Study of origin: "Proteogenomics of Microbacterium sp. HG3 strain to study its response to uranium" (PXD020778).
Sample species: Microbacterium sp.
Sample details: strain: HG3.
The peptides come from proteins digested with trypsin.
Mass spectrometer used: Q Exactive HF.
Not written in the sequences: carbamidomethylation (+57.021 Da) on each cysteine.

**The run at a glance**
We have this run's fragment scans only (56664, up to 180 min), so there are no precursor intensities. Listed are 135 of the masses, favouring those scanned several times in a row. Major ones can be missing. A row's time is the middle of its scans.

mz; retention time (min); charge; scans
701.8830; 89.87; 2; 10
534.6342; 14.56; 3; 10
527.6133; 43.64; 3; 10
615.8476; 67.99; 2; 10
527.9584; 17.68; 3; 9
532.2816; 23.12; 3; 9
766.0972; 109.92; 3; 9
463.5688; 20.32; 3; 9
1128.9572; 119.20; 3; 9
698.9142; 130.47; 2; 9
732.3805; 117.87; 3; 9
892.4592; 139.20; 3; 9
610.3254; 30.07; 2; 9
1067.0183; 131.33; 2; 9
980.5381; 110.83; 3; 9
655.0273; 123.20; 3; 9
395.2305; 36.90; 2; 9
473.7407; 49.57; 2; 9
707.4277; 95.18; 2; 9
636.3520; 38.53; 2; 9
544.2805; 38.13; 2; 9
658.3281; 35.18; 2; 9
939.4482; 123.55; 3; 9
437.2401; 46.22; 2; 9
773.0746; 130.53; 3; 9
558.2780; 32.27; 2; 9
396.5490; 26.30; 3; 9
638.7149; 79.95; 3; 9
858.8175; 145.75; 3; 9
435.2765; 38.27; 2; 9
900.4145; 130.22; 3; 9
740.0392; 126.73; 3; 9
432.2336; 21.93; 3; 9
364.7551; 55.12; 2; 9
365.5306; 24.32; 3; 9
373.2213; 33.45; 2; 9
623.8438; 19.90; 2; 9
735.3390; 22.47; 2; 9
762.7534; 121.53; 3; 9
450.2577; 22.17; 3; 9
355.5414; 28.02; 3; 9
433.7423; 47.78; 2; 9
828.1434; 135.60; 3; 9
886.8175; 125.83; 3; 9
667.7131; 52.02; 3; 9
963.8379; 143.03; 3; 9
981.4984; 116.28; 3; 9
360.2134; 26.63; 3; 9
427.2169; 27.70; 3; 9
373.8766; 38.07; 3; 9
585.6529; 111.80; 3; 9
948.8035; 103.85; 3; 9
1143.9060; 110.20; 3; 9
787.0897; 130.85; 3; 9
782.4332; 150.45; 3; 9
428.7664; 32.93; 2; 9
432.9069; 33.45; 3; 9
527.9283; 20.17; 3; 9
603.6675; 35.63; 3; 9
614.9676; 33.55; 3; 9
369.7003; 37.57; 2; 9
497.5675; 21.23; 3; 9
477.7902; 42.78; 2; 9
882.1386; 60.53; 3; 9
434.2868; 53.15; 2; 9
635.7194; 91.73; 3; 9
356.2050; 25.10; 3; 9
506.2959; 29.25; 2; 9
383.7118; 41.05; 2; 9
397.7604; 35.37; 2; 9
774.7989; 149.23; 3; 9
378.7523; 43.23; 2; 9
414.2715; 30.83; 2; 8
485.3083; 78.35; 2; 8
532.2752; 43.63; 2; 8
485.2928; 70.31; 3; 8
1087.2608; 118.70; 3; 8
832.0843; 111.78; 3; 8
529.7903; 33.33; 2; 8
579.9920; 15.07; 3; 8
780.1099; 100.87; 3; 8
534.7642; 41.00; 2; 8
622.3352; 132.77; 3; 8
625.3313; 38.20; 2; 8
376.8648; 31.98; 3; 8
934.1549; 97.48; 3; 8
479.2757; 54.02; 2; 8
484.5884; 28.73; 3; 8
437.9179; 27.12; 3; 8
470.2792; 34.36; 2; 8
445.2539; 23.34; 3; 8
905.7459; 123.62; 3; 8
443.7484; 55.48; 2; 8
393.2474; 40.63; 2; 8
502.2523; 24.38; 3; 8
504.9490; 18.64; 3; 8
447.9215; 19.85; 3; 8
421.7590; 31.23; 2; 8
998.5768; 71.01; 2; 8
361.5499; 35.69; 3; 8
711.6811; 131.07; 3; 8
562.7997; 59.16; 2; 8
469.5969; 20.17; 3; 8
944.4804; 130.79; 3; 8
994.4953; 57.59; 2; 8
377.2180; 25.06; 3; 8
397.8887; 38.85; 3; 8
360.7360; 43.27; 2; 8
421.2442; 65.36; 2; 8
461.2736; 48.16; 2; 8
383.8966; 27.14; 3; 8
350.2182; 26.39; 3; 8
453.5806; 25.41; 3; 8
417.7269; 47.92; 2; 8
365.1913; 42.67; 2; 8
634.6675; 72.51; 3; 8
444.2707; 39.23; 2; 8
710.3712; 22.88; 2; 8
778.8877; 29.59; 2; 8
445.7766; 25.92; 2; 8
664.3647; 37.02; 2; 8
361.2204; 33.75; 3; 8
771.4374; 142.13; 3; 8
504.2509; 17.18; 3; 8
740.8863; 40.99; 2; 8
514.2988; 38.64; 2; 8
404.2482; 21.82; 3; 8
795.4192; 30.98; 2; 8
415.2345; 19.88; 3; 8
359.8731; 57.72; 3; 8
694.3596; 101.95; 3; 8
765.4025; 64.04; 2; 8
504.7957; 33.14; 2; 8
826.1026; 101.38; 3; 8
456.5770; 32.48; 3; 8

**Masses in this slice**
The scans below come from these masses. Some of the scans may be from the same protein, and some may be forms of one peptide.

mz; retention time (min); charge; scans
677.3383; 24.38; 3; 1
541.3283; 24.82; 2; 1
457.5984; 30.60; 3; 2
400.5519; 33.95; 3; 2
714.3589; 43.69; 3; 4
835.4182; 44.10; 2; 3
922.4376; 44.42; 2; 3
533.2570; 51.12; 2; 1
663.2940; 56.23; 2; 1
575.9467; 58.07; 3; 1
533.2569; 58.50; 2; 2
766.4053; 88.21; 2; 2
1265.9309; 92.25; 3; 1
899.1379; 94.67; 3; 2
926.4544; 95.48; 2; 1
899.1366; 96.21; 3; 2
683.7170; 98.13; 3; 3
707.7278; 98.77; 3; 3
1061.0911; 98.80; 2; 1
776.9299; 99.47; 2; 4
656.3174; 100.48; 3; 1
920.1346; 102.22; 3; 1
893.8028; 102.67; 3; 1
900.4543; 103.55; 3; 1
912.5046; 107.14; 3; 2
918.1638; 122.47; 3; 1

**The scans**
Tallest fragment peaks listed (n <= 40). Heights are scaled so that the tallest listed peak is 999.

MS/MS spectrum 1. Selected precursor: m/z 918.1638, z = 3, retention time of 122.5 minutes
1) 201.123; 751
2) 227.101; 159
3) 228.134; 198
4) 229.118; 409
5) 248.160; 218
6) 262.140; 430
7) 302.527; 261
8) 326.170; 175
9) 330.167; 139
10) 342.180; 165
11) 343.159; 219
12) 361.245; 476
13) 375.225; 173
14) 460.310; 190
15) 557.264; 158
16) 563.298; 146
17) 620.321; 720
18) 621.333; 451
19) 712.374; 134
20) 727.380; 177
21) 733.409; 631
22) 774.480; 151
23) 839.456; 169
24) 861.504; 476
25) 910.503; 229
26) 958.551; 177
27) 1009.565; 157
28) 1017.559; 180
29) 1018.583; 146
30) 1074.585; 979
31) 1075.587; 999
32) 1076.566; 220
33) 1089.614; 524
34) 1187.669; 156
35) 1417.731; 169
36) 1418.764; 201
Ranked matches:
* ALIGGQAEVAVVDINDLGGNILGSTLDK (very likely, 90%)
Annotated peaks: 228.134 = IGG internal | 262.140 = y2 | 330.167 = TLD internal | 342.180 = LGGN internal | 343.159 = DIN internal | 375.225 = y3 | 563.298 = y5 | 620.321 = y6 | 733.409 = y7 | 839.456 = b9 | 910.503 = b10 | 1009.565 = b11 | 1017.559 = y10 | 1074.585 = y11 | 1075.587 = y11 isotope | 1187.669 = y12

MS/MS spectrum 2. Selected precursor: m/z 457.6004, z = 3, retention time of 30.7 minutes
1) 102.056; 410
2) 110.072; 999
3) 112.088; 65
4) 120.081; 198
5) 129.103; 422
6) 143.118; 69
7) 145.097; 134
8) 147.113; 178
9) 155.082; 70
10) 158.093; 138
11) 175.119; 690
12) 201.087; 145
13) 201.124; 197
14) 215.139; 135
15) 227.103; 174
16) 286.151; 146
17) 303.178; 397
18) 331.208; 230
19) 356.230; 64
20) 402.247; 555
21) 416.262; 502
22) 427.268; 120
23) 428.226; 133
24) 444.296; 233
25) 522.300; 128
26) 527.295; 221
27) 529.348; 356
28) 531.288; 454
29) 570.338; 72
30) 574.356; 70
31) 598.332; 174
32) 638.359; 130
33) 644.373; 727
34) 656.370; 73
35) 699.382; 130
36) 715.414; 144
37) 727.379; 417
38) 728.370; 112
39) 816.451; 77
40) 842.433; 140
Ranked matches:
* KLNAQTADLLQR (very likely, 90%)
Annotated peaks: 112.088 = imm R-NH3 | 158.093 = y1-NH3 | 175.119 = y1 | 286.151 = y2-NH3 | 303.178 = y2 | 356.230 = b3 | 416.262 = y3 | 427.268 = b4 | 529.348 = y4 | 638.359 = b6-H2O | 644.373 = y5 | 656.370 = b6 | 715.414 = y6 | 816.451 = y7 | 842.433 = b8
Likely interfering peptide: AREAVAELEAGVR, charge 3, m/z 457.58; its peaks: 331.208 = y3 | 402.247 = y4 | 428.226 = b4 | 527.295 = b5 | 531.288 = y5 | 598.332 = b6 | 727.379 = b7

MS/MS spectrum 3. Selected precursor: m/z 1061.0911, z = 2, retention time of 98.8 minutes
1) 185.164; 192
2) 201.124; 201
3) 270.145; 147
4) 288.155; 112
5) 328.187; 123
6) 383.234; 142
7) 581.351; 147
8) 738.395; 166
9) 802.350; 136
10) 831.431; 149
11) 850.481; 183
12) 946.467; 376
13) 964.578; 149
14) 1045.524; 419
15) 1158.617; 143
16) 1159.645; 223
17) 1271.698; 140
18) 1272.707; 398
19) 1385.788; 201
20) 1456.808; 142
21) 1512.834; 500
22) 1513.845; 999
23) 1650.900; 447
Ranked matches:
* SLSLAHGALLIVDEIQTGAGR (very likely, 90%)
Annotated peaks: 201.124 = b2 | 270.145 = b3-H2O | 288.155 = b3 | 328.187 = IVD internal | 383.234 = b4-H2O | 831.431 = y8 | 850.481 = b9 | 946.467 = y9 | 1045.524 = y10 | 1158.617 = y11 | 1271.698 = y12 | 1512.834 = y15

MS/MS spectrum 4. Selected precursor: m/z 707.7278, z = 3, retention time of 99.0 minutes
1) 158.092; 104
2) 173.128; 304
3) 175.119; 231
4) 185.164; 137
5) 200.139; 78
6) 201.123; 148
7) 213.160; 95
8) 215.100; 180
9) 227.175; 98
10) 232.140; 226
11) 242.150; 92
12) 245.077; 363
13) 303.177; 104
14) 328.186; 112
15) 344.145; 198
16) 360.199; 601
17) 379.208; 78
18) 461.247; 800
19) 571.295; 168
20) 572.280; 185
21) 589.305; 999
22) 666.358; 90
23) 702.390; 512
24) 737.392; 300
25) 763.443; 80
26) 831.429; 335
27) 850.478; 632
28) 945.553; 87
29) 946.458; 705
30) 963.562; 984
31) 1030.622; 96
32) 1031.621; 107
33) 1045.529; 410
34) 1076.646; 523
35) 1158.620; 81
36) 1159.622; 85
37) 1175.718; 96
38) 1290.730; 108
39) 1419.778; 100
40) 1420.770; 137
Same neutral mass as scan 3, in a different charge state and at about the same time. Recurring here: that scan's b2, b9, y8, y9, y10 and y11.
Ranked matches:
* SLSLAHGALLIVDEIQTGAGR (near certain, 99%)
Annotated peaks: 158.092 = y1-NH3 | 173.128 = a2 | 175.119 = y1 | 185.164 = IV-CO internal | 201.123 = b2 | 213.160 = IV internal | 227.175 = LL internal | 232.140 = y2 | 242.150 = IQ internal | 245.077 = DE internal | 303.177 = y3 | 328.186 = IVD internal | 344.145 = VDE internal | 360.199 = y4 | 379.208 = LAHG internal | 461.247 = y5 | 571.295 = y6-H2O | 572.280 = y6-NH3 | 589.305 = y6 | 666.358 = b7 | 702.390 = y7 | 737.392 = b8 | 831.429 = y8 | 850.478 = b9 | 945.553 = b10-H2O | 946.458 = y9 | 963.562 = b10 | 1045.529 = y10 | 1076.646 = b11 | 1158.620 = y11 | 1159.622 = y11 isotope | 1175.718 = b12 | 1290.730 = b13 | 1419.778 = b14 | 1420.770 = b14 isotope

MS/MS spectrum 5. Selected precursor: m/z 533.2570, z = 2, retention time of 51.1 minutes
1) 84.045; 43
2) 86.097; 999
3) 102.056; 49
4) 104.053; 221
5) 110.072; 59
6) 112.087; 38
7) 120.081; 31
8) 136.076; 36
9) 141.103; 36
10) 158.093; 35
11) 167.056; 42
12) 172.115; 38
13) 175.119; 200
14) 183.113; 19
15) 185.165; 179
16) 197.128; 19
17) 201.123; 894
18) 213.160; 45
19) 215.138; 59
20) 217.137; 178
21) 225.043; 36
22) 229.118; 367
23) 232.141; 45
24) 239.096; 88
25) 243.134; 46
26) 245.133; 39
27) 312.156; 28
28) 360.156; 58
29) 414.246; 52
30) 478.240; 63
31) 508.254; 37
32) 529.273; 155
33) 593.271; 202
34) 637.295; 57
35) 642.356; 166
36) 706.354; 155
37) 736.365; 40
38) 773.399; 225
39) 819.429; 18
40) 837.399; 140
Ranked matches:
* DIMIDM[Oxidation]VGR (very likely, 85%)
* DLMLDM[Oxidation]VGR (long shot, 10%)
Annotated peaks under the best match: 86.097 = imm L/I | 104.053 = imm M | 112.087 = imm R-NH3 | 158.093 = y1-NH3 | 175.119 = y1 | 201.123 = a2 | 217.137 = IM-CO internal | 229.118 = b2 | 232.141 = y2 | 245.133 = IM internal | 360.156 = b3 | 414.246 = y4-CH4SO | 478.240 = y4 | 529.273 = y5-CH4SO | 593.271 = y5 | 642.356 = y6-CH4SO | 706.354 = y6 | 773.399 = y7-CH4SO | 837.399 = y7

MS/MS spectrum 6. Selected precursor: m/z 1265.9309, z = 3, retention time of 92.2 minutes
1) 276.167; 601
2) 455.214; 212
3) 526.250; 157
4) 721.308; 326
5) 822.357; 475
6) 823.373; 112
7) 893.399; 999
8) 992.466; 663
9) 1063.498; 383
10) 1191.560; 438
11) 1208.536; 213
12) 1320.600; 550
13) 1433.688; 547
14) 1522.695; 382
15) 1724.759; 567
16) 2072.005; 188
Ranked matches:
* SHLHTDGFQNASQVSDPEIDALLEQAVATSDQDTR (very likely, 90%)
Annotated peaks: 276.167 = y2 | 455.214 = DPEI internal | 526.250 = PEIDA internal | 721.308 = y6 | 822.357 = y7 | 893.399 = y8 | 992.466 = y9 | 1063.498 = y10 | 1191.560 = y11 | 1208.536 = b11 | 1320.600 = y12 | 1433.688 = y13 | 1522.695 = b14 | 1724.759 = b16 | 2072.005 = y19

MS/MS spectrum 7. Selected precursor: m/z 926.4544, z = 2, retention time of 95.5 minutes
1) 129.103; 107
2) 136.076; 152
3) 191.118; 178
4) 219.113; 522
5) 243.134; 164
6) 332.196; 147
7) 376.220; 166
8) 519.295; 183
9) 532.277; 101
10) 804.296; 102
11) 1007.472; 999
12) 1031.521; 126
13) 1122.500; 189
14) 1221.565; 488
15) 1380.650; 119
Ranked matches:
* AFIEAVVDPFEEETGAK (very likely, 90%)
Annotated peaks: 129.103 = y1-H2O | 191.118 = a2 | 219.113 = b2 | 243.134 = IE internal | 332.196 = b3 | 376.220 = y4 | 532.277 = b5 | 1007.472 = y9 | 1122.500 = y10 | 1221.565 = y11

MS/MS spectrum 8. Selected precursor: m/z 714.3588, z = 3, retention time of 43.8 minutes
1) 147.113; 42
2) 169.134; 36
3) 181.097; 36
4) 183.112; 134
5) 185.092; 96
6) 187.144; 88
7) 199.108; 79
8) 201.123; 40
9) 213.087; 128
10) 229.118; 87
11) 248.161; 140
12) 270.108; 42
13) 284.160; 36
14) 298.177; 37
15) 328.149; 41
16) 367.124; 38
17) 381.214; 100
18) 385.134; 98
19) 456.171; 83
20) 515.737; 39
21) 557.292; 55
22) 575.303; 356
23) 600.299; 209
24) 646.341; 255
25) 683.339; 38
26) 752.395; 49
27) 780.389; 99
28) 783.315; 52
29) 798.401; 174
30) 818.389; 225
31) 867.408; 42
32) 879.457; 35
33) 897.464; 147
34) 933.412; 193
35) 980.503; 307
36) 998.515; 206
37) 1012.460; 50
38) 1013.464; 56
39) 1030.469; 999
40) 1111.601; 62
Ranked matches:
* LDDKGAPTVTIPDGDAPTETK (near certain, 99%)
Annotated peaks: 147.113 = y1 | 181.097 = PT-H2O internal | 185.092 = PD-CO internal | 199.108 = PT internal | 201.123 = a2 | 213.087 = PD internal | 229.118 = b2 | 248.161 = y2 | 270.108 = PDG internal | 298.177 = PTV internal | 328.149 = PTE internal | 385.134 = PDGD internal | 456.171 = PDGDA internal | 515.737 = y10^2+ | 557.292 = y5-H2O | 575.303 = y5 | 600.299 = b6 | 646.341 = y6 | 780.389 = b8-H2O | 798.401 = b8 | 818.389 = y8 | 879.457 = b9-H2O | 897.464 = b9 | 933.412 = y9 | 980.503 = b10-H2O | 998.515 = b10 | 1012.460 = y10-H2O | 1013.464 = y10-H2O isotope | 1030.469 = y10 | 1111.601 = b11

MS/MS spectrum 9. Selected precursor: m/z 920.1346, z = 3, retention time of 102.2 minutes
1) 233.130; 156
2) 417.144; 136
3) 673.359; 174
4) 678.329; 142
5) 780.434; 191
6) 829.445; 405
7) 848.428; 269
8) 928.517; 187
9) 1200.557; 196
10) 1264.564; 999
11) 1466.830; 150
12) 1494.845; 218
Ranked matches:
* AQRPDLVLLDLM[Oxidation]LPGM[Oxidation]DGIEICTR (toss-up, 60%)
Annotated peaks: 417.144 = PGM[Oxidation]D internal | 678.329 = y5 | 780.434 = b7 | 848.428 = y7 | 1264.564 = y11 | 1466.830 = a13 | 1494.845 = b13

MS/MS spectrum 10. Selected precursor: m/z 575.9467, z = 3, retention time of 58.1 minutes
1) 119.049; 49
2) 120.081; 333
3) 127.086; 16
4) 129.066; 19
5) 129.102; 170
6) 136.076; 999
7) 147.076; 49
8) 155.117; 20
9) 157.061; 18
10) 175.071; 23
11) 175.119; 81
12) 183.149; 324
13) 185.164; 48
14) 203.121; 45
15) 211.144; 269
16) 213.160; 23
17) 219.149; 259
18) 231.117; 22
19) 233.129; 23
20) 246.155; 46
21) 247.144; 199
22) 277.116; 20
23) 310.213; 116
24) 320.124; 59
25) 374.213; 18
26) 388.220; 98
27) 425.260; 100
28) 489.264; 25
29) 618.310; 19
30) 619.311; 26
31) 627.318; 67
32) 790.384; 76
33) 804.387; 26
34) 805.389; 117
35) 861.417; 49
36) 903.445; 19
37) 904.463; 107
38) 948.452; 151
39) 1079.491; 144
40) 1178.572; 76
Ranked matches:
* SSYPLVMSAYSDHIR (near certain, 99%)
Annotated peaks: 136.076 = imm Y | 147.076 = a2 | 157.061 = b2-H2O | 175.071 = b2 | 175.119 = y1 | 183.149 = PL-CO internal | 185.164 = LV-CO internal | 203.121 = VM-CO internal | 211.144 = PL internal | 213.160 = LV internal | 231.117 = VM internal | 310.213 = PLV internal | 320.124 = b3-H2O | 425.260 = y3 | 627.318 = y5 | 790.384 = y6 | 861.417 = y7 | 948.452 = y8 | 1079.491 = y9 | 1178.572 = y10

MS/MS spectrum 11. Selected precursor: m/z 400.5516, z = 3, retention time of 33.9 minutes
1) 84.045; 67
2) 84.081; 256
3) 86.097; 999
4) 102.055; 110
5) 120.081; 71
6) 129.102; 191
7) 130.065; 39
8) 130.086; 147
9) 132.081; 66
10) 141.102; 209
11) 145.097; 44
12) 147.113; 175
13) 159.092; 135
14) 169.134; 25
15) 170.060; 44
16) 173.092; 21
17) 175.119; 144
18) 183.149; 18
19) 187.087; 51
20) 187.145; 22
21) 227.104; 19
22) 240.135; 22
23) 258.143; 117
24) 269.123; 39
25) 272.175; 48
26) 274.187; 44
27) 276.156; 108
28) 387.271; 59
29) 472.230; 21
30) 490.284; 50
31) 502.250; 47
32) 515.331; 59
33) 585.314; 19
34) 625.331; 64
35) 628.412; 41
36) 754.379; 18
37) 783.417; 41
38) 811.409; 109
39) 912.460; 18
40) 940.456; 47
Ranked matches:
* LWERLPEEK (very likely, 85%)
Annotated peaks: 84.045 = imm E-H2O | 84.081 = imm K-NH3 | 86.097 = imm L/I | 102.055 = imm E | 129.102 = y1-H2O | 130.065 = y2-NH3^2+ | 130.086 = y1-NH3 | 147.113 = y1 | 159.092 = imm W | 227.104 = PE internal | 258.143 = y2-H2O | 272.175 = a2 | 276.156 = y2 | 472.230 = WER internal | 502.250 = y4 | 585.314 = b4

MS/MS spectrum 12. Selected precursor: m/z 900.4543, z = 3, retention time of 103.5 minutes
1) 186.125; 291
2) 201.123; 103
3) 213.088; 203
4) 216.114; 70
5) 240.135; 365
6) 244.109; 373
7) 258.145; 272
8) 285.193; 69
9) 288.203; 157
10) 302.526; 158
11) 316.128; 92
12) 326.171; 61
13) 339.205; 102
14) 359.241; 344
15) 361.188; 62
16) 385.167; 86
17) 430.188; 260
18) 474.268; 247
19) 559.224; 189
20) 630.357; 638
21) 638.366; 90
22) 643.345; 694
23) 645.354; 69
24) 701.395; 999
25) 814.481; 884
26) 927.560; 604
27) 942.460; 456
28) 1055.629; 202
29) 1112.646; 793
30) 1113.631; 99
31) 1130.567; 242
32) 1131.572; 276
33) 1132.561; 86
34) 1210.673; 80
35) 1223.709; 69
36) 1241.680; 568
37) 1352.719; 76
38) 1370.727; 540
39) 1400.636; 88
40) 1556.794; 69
Ranked matches: no confident match

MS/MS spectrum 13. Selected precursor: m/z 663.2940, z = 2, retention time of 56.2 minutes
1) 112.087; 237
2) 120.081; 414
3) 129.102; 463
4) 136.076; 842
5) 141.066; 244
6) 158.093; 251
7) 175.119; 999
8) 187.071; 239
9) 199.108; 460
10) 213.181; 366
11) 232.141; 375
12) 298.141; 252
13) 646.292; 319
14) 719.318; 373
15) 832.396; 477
Ranked matches:
* GEGSYLWDADGR (very likely, 90%)
Annotated peaks: 112.087 = imm R-NH3 | 136.076 = imm Y | 158.093 = y1-NH3 | 175.119 = y1 | 187.071 = b2 | 232.141 = y2 | 719.318 = y6 | 832.396 = y7

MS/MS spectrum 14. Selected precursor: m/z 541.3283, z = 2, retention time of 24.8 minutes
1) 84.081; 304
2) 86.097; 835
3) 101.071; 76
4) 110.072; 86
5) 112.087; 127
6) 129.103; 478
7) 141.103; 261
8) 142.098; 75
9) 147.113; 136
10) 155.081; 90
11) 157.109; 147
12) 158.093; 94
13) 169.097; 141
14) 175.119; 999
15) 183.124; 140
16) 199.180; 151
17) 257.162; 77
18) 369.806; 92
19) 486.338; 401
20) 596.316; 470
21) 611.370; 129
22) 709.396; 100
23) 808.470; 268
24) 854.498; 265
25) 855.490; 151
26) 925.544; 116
Ranked matches:
* RAPVGDLVVR (near certain, 99%)
Annotated peaks: 86.097 = imm L/I | 112.087 = imm R-NH3 | 141.103 = AP-CO internal | 157.109 = y1-H2O | 158.093 = y1-NH3 | 169.097 = AP internal | 175.119 = y1 | 257.162 = y2-NH3 | 486.338 = y4 | 596.316 = b6 | 709.396 = b7 | 808.470 = b8 | 854.498 = y8 | 925.544 = y9

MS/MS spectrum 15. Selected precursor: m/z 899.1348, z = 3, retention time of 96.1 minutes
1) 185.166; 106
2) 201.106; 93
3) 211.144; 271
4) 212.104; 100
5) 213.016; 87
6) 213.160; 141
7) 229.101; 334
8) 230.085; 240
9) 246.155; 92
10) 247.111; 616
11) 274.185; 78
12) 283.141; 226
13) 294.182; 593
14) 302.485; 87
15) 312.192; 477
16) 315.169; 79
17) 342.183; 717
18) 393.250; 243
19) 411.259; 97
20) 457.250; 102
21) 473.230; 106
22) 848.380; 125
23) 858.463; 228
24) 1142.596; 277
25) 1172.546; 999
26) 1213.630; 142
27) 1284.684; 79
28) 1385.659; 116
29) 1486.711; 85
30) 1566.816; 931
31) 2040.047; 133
Ranked matches:
* VM[Oxidation]PLTVPMLMPNAAAGNLSLQFHAR (very likely, 90%)
Annotated peaks: 229.101 = b2-H2O | 246.155 = y2 | 247.111 = b2 | 283.141 = PNA internal | 294.182 = PLT-H2O internal | 312.192 = PLT internal | 315.169 = NLS internal | 342.183 = PML internal | 393.250 = b4-CH4SO | 411.259 = PLTV internal | 457.250 = b4 | 858.463 = y7 | 1142.596 = y10 | 1213.630 = y11 | 1284.684 = y12 | 1566.816 = y15

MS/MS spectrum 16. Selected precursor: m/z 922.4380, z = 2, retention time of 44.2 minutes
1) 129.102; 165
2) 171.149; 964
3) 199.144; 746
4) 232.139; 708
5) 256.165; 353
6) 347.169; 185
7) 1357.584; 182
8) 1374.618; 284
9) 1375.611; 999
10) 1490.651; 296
Ranked matches:
* LAAPLAPGVDGM[Oxidation]CLDDGR (toss-up, 60%)
Annotated peaks: 232.139 = y2 | 256.165 = b3 | 347.169 = y3

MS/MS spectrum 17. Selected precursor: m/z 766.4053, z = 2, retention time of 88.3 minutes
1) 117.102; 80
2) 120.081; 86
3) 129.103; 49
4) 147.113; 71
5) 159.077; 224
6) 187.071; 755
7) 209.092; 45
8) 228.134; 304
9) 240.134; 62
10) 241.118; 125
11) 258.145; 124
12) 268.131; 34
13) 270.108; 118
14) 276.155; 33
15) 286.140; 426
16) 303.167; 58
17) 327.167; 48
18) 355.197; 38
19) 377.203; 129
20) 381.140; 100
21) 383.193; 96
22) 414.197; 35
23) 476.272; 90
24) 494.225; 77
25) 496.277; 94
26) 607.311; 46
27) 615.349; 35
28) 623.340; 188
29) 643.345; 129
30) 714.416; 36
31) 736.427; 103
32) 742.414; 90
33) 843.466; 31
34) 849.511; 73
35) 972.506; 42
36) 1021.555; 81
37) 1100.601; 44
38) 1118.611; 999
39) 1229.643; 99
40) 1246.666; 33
Ranked matches:
* DAVQPGDLLFVTEK (near certain, 99%)
Annotated peaks: 120.081 = imm F | 129.103 = y1-H2O | 147.113 = y1 | 159.077 = a2 | 187.071 = b2 | 228.134 = VQ internal | 258.145 = a3 | 268.131 = b3-H2O | 270.108 = PGD internal | 276.155 = y2 | 286.140 = b3 | 377.203 = y3 | 383.193 = PGDL internal | 414.197 = b4 | 476.272 = y4 | 494.225 = b5-NH3 | 496.277 = PGDLL internal | 623.340 = y5 | 643.345 = PGDLLF internal | 736.427 = y6 | 849.511 = y7 | 1021.555 = y9 | 1100.601 = y10-H2O | 1118.611 = y10 | 1229.643 = y11-NH3 | 1246.666 = y11

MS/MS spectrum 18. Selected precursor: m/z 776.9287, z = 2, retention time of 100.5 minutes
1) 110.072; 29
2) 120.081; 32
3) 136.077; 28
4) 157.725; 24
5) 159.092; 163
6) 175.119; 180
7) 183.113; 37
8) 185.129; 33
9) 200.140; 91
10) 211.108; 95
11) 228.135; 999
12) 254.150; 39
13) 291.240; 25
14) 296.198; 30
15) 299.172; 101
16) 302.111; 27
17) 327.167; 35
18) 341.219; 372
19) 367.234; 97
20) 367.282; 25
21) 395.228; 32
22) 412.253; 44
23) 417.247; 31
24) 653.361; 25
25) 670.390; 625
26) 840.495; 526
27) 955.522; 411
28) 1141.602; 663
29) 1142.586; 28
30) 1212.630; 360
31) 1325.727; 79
Ranked matches:
* LNLAWDGLPGVLER (near certain, 99%)
Annotated peaks: 159.092 = imm W | 175.119 = y1 | 185.129 = LA internal | 200.140 = a2 | 211.108 = b2-NH3 | 228.135 = b2 | 254.150 = PGV internal | 299.172 = NLA internal | 341.219 = b3 | 367.234 = LPGV internal | 395.228 = b4-NH3 | 412.253 = b4 | 417.247 = y3 | 653.361 = y6-NH3 | 670.390 = y6 | 840.495 = y8 | 955.522 = y9 | 1141.602 = y10 | 1212.630 = y11 | 1325.727 = y12

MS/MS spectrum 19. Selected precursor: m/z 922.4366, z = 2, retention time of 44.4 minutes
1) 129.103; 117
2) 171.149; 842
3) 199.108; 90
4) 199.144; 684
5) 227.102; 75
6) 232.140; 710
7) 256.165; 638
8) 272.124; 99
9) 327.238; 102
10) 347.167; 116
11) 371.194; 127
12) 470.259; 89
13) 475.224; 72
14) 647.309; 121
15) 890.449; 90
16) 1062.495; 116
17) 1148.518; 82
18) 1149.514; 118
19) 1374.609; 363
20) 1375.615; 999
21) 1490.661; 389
Ranked matches: no reliable match

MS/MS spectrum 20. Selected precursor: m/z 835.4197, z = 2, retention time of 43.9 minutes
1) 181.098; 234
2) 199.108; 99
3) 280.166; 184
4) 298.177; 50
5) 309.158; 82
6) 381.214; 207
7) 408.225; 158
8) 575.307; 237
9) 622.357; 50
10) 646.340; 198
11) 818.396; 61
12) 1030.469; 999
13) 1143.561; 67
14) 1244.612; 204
Relative to scan 8, the neutral mass is about 471.23 Da lighter. Shared peaks include scan 8's y5, y6, y8 and y10.
Ranked matches:
* GAPTVTIPDGDAPTETK (very likely, 90%)
Annotated peaks: 181.098 = PT-H2O internal | 199.108 = PT internal | 280.166 = PTV-H2O internal | 298.177 = PTV internal | 309.158 = b4-H2O | 408.225 = b5-H2O | 575.307 = y5 | 622.357 = b7-H2O | 646.340 = y6 | 818.396 = y8 | 1030.469 = y10 | 1143.561 = y11 | 1244.612 = y12

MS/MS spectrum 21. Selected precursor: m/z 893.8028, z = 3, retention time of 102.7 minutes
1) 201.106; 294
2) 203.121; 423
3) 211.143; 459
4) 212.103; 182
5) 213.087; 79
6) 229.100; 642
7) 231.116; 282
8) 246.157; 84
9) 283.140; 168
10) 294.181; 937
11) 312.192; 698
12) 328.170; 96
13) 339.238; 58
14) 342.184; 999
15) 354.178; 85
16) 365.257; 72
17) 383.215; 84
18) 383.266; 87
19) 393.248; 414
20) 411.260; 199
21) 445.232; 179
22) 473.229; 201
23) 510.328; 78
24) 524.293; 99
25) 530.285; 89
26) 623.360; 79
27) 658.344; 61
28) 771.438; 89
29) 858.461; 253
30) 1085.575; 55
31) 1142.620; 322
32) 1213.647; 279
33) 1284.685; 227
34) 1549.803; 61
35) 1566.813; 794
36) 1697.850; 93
Compared with scan 15, the neutral mass is about 16.00 Da lighter. Recurring here: scan 15's y2, y7, y10, y11, y12 and y15. Moved by the same mass: that scan's b2 to 231.116.
Ranked matches:
* VMPLTVPMLMPNAAAGNLSLQFHAR (near certain, 99%)
Annotated peaks: 203.121 = a2 | 231.116 = b2 | 246.157 = y2 | 283.140 = PNA internal | 294.181 = PLT-H2O internal | 312.192 = PLT internal | 328.170 = b3 | 342.184 = MPL internal | 354.178 = PNAA internal | 383.215 = y3 | 411.260 = PLTV internal | 473.229 = PMLM internal | 524.293 = b5-H2O | 530.285 = y4 | 623.360 = b6-H2O | 658.344 = y5 | 858.461 = y7 | 1142.620 = y10 | 1213.647 = y11 | 1284.685 = y12 | 1549.803 = y15-NH3 | 1566.813 = y15 | 1697.850 = y16

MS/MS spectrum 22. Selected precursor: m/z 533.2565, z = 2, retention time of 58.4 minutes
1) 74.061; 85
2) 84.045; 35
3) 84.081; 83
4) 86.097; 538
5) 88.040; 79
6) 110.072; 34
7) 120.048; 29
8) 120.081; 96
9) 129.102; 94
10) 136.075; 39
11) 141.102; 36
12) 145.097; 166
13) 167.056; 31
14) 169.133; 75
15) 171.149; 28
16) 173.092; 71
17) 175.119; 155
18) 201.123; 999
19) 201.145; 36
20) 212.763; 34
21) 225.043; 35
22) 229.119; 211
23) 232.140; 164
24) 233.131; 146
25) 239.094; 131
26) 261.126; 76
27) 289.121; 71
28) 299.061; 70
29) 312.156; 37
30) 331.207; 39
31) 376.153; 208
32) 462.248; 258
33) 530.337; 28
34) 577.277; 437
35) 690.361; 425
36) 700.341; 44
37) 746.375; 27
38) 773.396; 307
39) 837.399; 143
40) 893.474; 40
The same precursor as scan 5, but 7 min later. A modification may sit on another residue here, which would move the fragments between the two sites. Recurring here: scan 5's b2, y1, y2 and y7.
Ranked matches:
* DIM[Oxidation]IDMVGR (very likely, 85%)
* DLM[Oxidation]LDMVGR (long shot, 10%)
Annotated peaks under the best match: 86.097 = imm L/I | 88.040 = a1 | 175.119 = y1 | 201.123 = a2 | 229.119 = b2 | 232.140 = y2 | 233.131 = IM[Oxidation]-CO internal | 261.126 = IM[Oxidation] internal | 312.156 = b3-CH4SO | 331.207 = y3 | 376.153 = b3 | 462.248 = y4 | 577.277 = y5 | 690.361 = y6 | 773.396 = y7-CH4SO | 837.399 = y7

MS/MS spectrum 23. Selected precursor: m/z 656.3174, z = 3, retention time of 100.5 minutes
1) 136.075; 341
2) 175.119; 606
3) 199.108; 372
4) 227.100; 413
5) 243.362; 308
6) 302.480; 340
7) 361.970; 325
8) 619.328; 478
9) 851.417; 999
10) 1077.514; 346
Ranked matches:
* TPYGIGLGMPETMEMALR (very likely, 90%)
Annotated peaks: 136.075 = imm Y | 175.119 = y1 | 199.108 = b2 | 619.328 = y5 | 851.417 = y7 | 1077.514 = y9

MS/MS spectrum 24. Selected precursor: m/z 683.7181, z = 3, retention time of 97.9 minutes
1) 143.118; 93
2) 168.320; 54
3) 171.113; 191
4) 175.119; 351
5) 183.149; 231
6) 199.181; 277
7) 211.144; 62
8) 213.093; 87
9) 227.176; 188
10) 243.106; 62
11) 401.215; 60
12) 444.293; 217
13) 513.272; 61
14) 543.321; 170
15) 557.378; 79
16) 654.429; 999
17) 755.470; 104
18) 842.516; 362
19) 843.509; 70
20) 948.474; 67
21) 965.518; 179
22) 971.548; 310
Ranked matches:
* ILGDNPLGQGLESTPLGIVR (near certain, 99%)
Annotated peaks: 143.118 = LG-CO internal | 171.113 = LG internal | 175.119 = y1 | 183.149 = PL-CO internal | 199.181 = a2 | 211.144 = PL internal | 227.176 = b2 | 444.293 = y4 | 513.272 = b5 | 557.378 = y5 | 654.429 = y6 | 755.470 = y7 | 842.516 = y8 | 948.474 = b10-NH3 | 965.518 = b10 | 971.548 = y9

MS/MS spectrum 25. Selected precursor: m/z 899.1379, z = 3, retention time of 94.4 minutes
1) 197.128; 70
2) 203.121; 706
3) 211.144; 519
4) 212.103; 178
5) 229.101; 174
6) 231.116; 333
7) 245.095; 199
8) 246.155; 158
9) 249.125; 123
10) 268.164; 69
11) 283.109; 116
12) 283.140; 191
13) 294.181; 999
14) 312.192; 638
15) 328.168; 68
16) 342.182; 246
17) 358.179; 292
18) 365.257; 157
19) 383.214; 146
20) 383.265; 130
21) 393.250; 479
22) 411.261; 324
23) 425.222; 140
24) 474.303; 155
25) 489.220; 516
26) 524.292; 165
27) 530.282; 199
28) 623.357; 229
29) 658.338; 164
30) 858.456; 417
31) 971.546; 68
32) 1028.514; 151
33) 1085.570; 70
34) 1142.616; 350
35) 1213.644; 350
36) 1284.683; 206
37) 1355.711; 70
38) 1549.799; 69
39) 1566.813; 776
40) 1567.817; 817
The same precursor as scan 15, but 2 min earlier. A modification may sit on another residue here, which would move the fragments between the two sites. Shared peaks include scan 15's y2, y7, y10, y11, y12 and y15.
Ranked matches:
* VMPLTVPM[Oxidation]LMPNAAAGNLSLQFHAR (toss-up, 60%)
* VMPLTVPMLM[Oxidation]PNAAAGNLSLQFHAR (long shot, 35%)
Annotated peaks under the best match: 197.128 = VP internal | 203.121 = a2 | 211.144 = PL internal | 212.103 = PN internal | 229.101 = MP internal | 231.116 = b2 | 245.095 = PM[Oxidation] internal | 246.155 = y2 | 283.140 = PNA internal | 294.181 = PLT-H2O internal | 312.192 = PLT internal | 328.168 = b3 | 342.182 = MPL internal | 358.179 = PM[Oxidation]L internal | 383.214 = y3 | 411.261 = PLTV internal | 489.220 = PM[Oxidation]LM internal | 524.292 = b5-H2O | 530.282 = y4 | 623.357 = b6-H2O | 658.338 = y5 | 858.456 = y7 | 971.546 = y8 | 1085.570 = y9 | 1142.616 = y10 | 1213.644 = y11 | 1284.683 = y12 | 1355.711 = y13 | 1549.799 = y15-NH3 | 1566.813 = y15 | 1567.817 = y15 isotope

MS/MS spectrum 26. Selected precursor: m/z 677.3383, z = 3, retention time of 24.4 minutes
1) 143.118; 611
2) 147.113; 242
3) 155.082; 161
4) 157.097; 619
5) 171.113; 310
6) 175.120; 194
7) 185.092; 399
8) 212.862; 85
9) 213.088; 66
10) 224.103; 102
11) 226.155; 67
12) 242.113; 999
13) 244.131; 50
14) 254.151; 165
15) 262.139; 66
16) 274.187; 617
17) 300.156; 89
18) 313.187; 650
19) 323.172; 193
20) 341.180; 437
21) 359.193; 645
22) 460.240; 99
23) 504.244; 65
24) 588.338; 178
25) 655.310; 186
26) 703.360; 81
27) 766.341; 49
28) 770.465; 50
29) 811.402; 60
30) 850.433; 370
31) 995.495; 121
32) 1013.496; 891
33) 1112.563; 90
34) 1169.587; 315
Ranked matches: no peptide assigned
Seems to contain ions of: SPGVYFDKTPDK, charge 2, m/z 677.34; its peaks: 147.113 = y1 | 185.092 = b2 | 242.113 = b3 | 262.139 = y2 | 341.180 = b4 | 359.193 = y3 | 460.240 = y4 | 504.244 = b5 | 588.338 = y5 | 703.360 = y6 | 766.341 = b7 | 850.433 = y7 | 1013.496 = y8 | 1112.563 = y9 | 1169.587 = y10

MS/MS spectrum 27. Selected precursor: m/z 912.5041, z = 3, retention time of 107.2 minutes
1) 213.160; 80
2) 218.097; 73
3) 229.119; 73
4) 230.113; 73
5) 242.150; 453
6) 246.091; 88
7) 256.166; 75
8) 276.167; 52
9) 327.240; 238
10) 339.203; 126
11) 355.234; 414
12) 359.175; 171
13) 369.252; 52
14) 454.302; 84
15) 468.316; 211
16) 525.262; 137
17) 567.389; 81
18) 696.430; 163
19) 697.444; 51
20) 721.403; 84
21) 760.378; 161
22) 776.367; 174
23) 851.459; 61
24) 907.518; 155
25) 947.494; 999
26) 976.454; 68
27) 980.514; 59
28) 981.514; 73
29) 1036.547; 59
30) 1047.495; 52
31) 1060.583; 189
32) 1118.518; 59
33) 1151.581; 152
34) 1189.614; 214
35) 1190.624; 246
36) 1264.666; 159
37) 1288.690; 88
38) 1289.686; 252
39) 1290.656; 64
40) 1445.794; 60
Ranked matches:
* VAAIIVEPIQGEAGVVELPEGYLAAAR (likely, 65%)
* VAALIVEPIQGEAGVVELPEGYLAAAR (long shot, 25%)
Annotated peaks under the best match: 213.160 = IV internal | 229.119 = VE internal | 242.150 = b3 | 256.166 = AAI internal | 327.240 = a4 | 339.203 = PIQ internal | 355.234 = b4 | 369.252 = AAII internal | 468.316 = b5 | 567.389 = b6 | 696.430 = b7 | 721.403 = y7 | 851.459 = y17^2+ | 947.494 = y9 | 1060.583 = y10 | 1189.614 = y11 | 1190.624 = y11 isotope | 1288.690 = y12

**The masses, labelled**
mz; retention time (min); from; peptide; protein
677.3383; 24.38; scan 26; unknown; -
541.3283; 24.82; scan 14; RAPVGDLVVR; -
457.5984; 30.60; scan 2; KLNAQTADLLQR; -
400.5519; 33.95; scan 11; LWERLPEEK; FHA domain-containing protein (A0A4Y4B4H0)
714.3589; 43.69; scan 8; LDDKGAPTVTIPDGDAPTETK; Peptidyl-prolyl cis-trans isomerase (A0AAJ5SH46)
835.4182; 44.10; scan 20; GAPTVTIPDGDAPTETK; Peptidyl-prolyl cis-trans isomerase (A0AAJ5SH46)
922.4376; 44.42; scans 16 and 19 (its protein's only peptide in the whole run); LAAPLAPGVDGM[Oxidation]CLDDGR (uncertain); Molybdenum cofactor guanylyltransferase (A0A2T7W3F8), if the peptide is right (rests on one peptide)
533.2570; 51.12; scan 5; DIMIDM[Oxidation]VGR; -
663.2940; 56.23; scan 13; GEGSYLWDADGR; argD
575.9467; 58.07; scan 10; SSYPLVMSAYSDHIR; -
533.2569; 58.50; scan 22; DIM[Oxidation]IDMVGR; -
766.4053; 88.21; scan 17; DAVQPGDLLFVTEK; Coenzyme F420-0:L-glutamate ligase (A0ACD4BAV2)
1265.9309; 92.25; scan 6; SHLHTDGFQNASQVSDPEIDALLEQAVATSDQDTR; -
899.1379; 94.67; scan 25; VMPLTVPM[Oxidation]LMPNAAAGNLSLQFHAR (site uncertain); 3-oxoacyl-[acyl-carrier-protein] synthase 2 (A0AAJ6AT20)
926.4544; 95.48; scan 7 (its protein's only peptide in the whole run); AFIEAVVDPFEEETGAK; Extracellular solute-binding protein (A0ACD4B5W7) (rests on one peptide)
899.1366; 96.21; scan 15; VM[Oxidation]PLTVPMLMPNAAAGNLSLQFHAR; 3-oxoacyl-[acyl-carrier-protein] synthase 2 (A0AAJ6AT20)
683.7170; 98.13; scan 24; ILGDNPLGQGLESTPLGIVR; Coenzyme F420-0:L-glutamate ligase (A0ACD4BAV2)
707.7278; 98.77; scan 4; SLSLAHGALLIVDEIQTGAGR; argD
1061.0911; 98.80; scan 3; SLSLAHGALLIVDEIQTGAGR; argD
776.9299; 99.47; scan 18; LNLAWDGLPGVLER; -
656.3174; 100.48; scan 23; TPYGIGLGMPETMEMALR; Coenzyme F420-0:L-glutamate ligase (A0ACD4BAV2)
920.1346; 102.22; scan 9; AQRPDLVLLDLM[Oxidation]LPGM[Oxidation]DGIEICTR (uncertain); -
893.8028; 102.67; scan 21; VMPLTVPMLMPNAAAGNLSLQFHAR; 3-oxoacyl-[acyl-carrier-protein] synthase 2 (A0AAJ6AT20)
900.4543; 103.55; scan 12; unknown; -
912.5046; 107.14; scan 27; VAAIIVEPIQGEAGVVELPEGYLAAAR (I or L uncertain); argD
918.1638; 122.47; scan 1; ALIGGQAEVAVVDINDLGGNILGSTLDK; Coenzyme F420-0:L-glutamate ligase (A0ACD4BAV2)

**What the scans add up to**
- Scans 1, 17, 23 and 24: 4 peptides of Coenzyme F420-0:L-glutamate ligase (NMQ05_08385, A0ACD4BAV2, Microbacterium maritypicum). These scans cover residues 45-58, 89-106, 174-201 and 210-229 of its 231 residues.
- Scans 3, 4, 13 and 27: 3 peptides of Acetylornithine aminotransferase (argD, A0A4Y4B7L6, Microbacterium maritypicum). These scans cover residues 26-37 and 180-227 of its 401 residues.
- Scans 8 and 20: 2 peptides of Peptidyl-prolyl cis-trans isomerase (PWF71_09945, A0AAJ5SH46, Microbacterium maritypicum). These scans cover residues 193-213 of its 320 residues.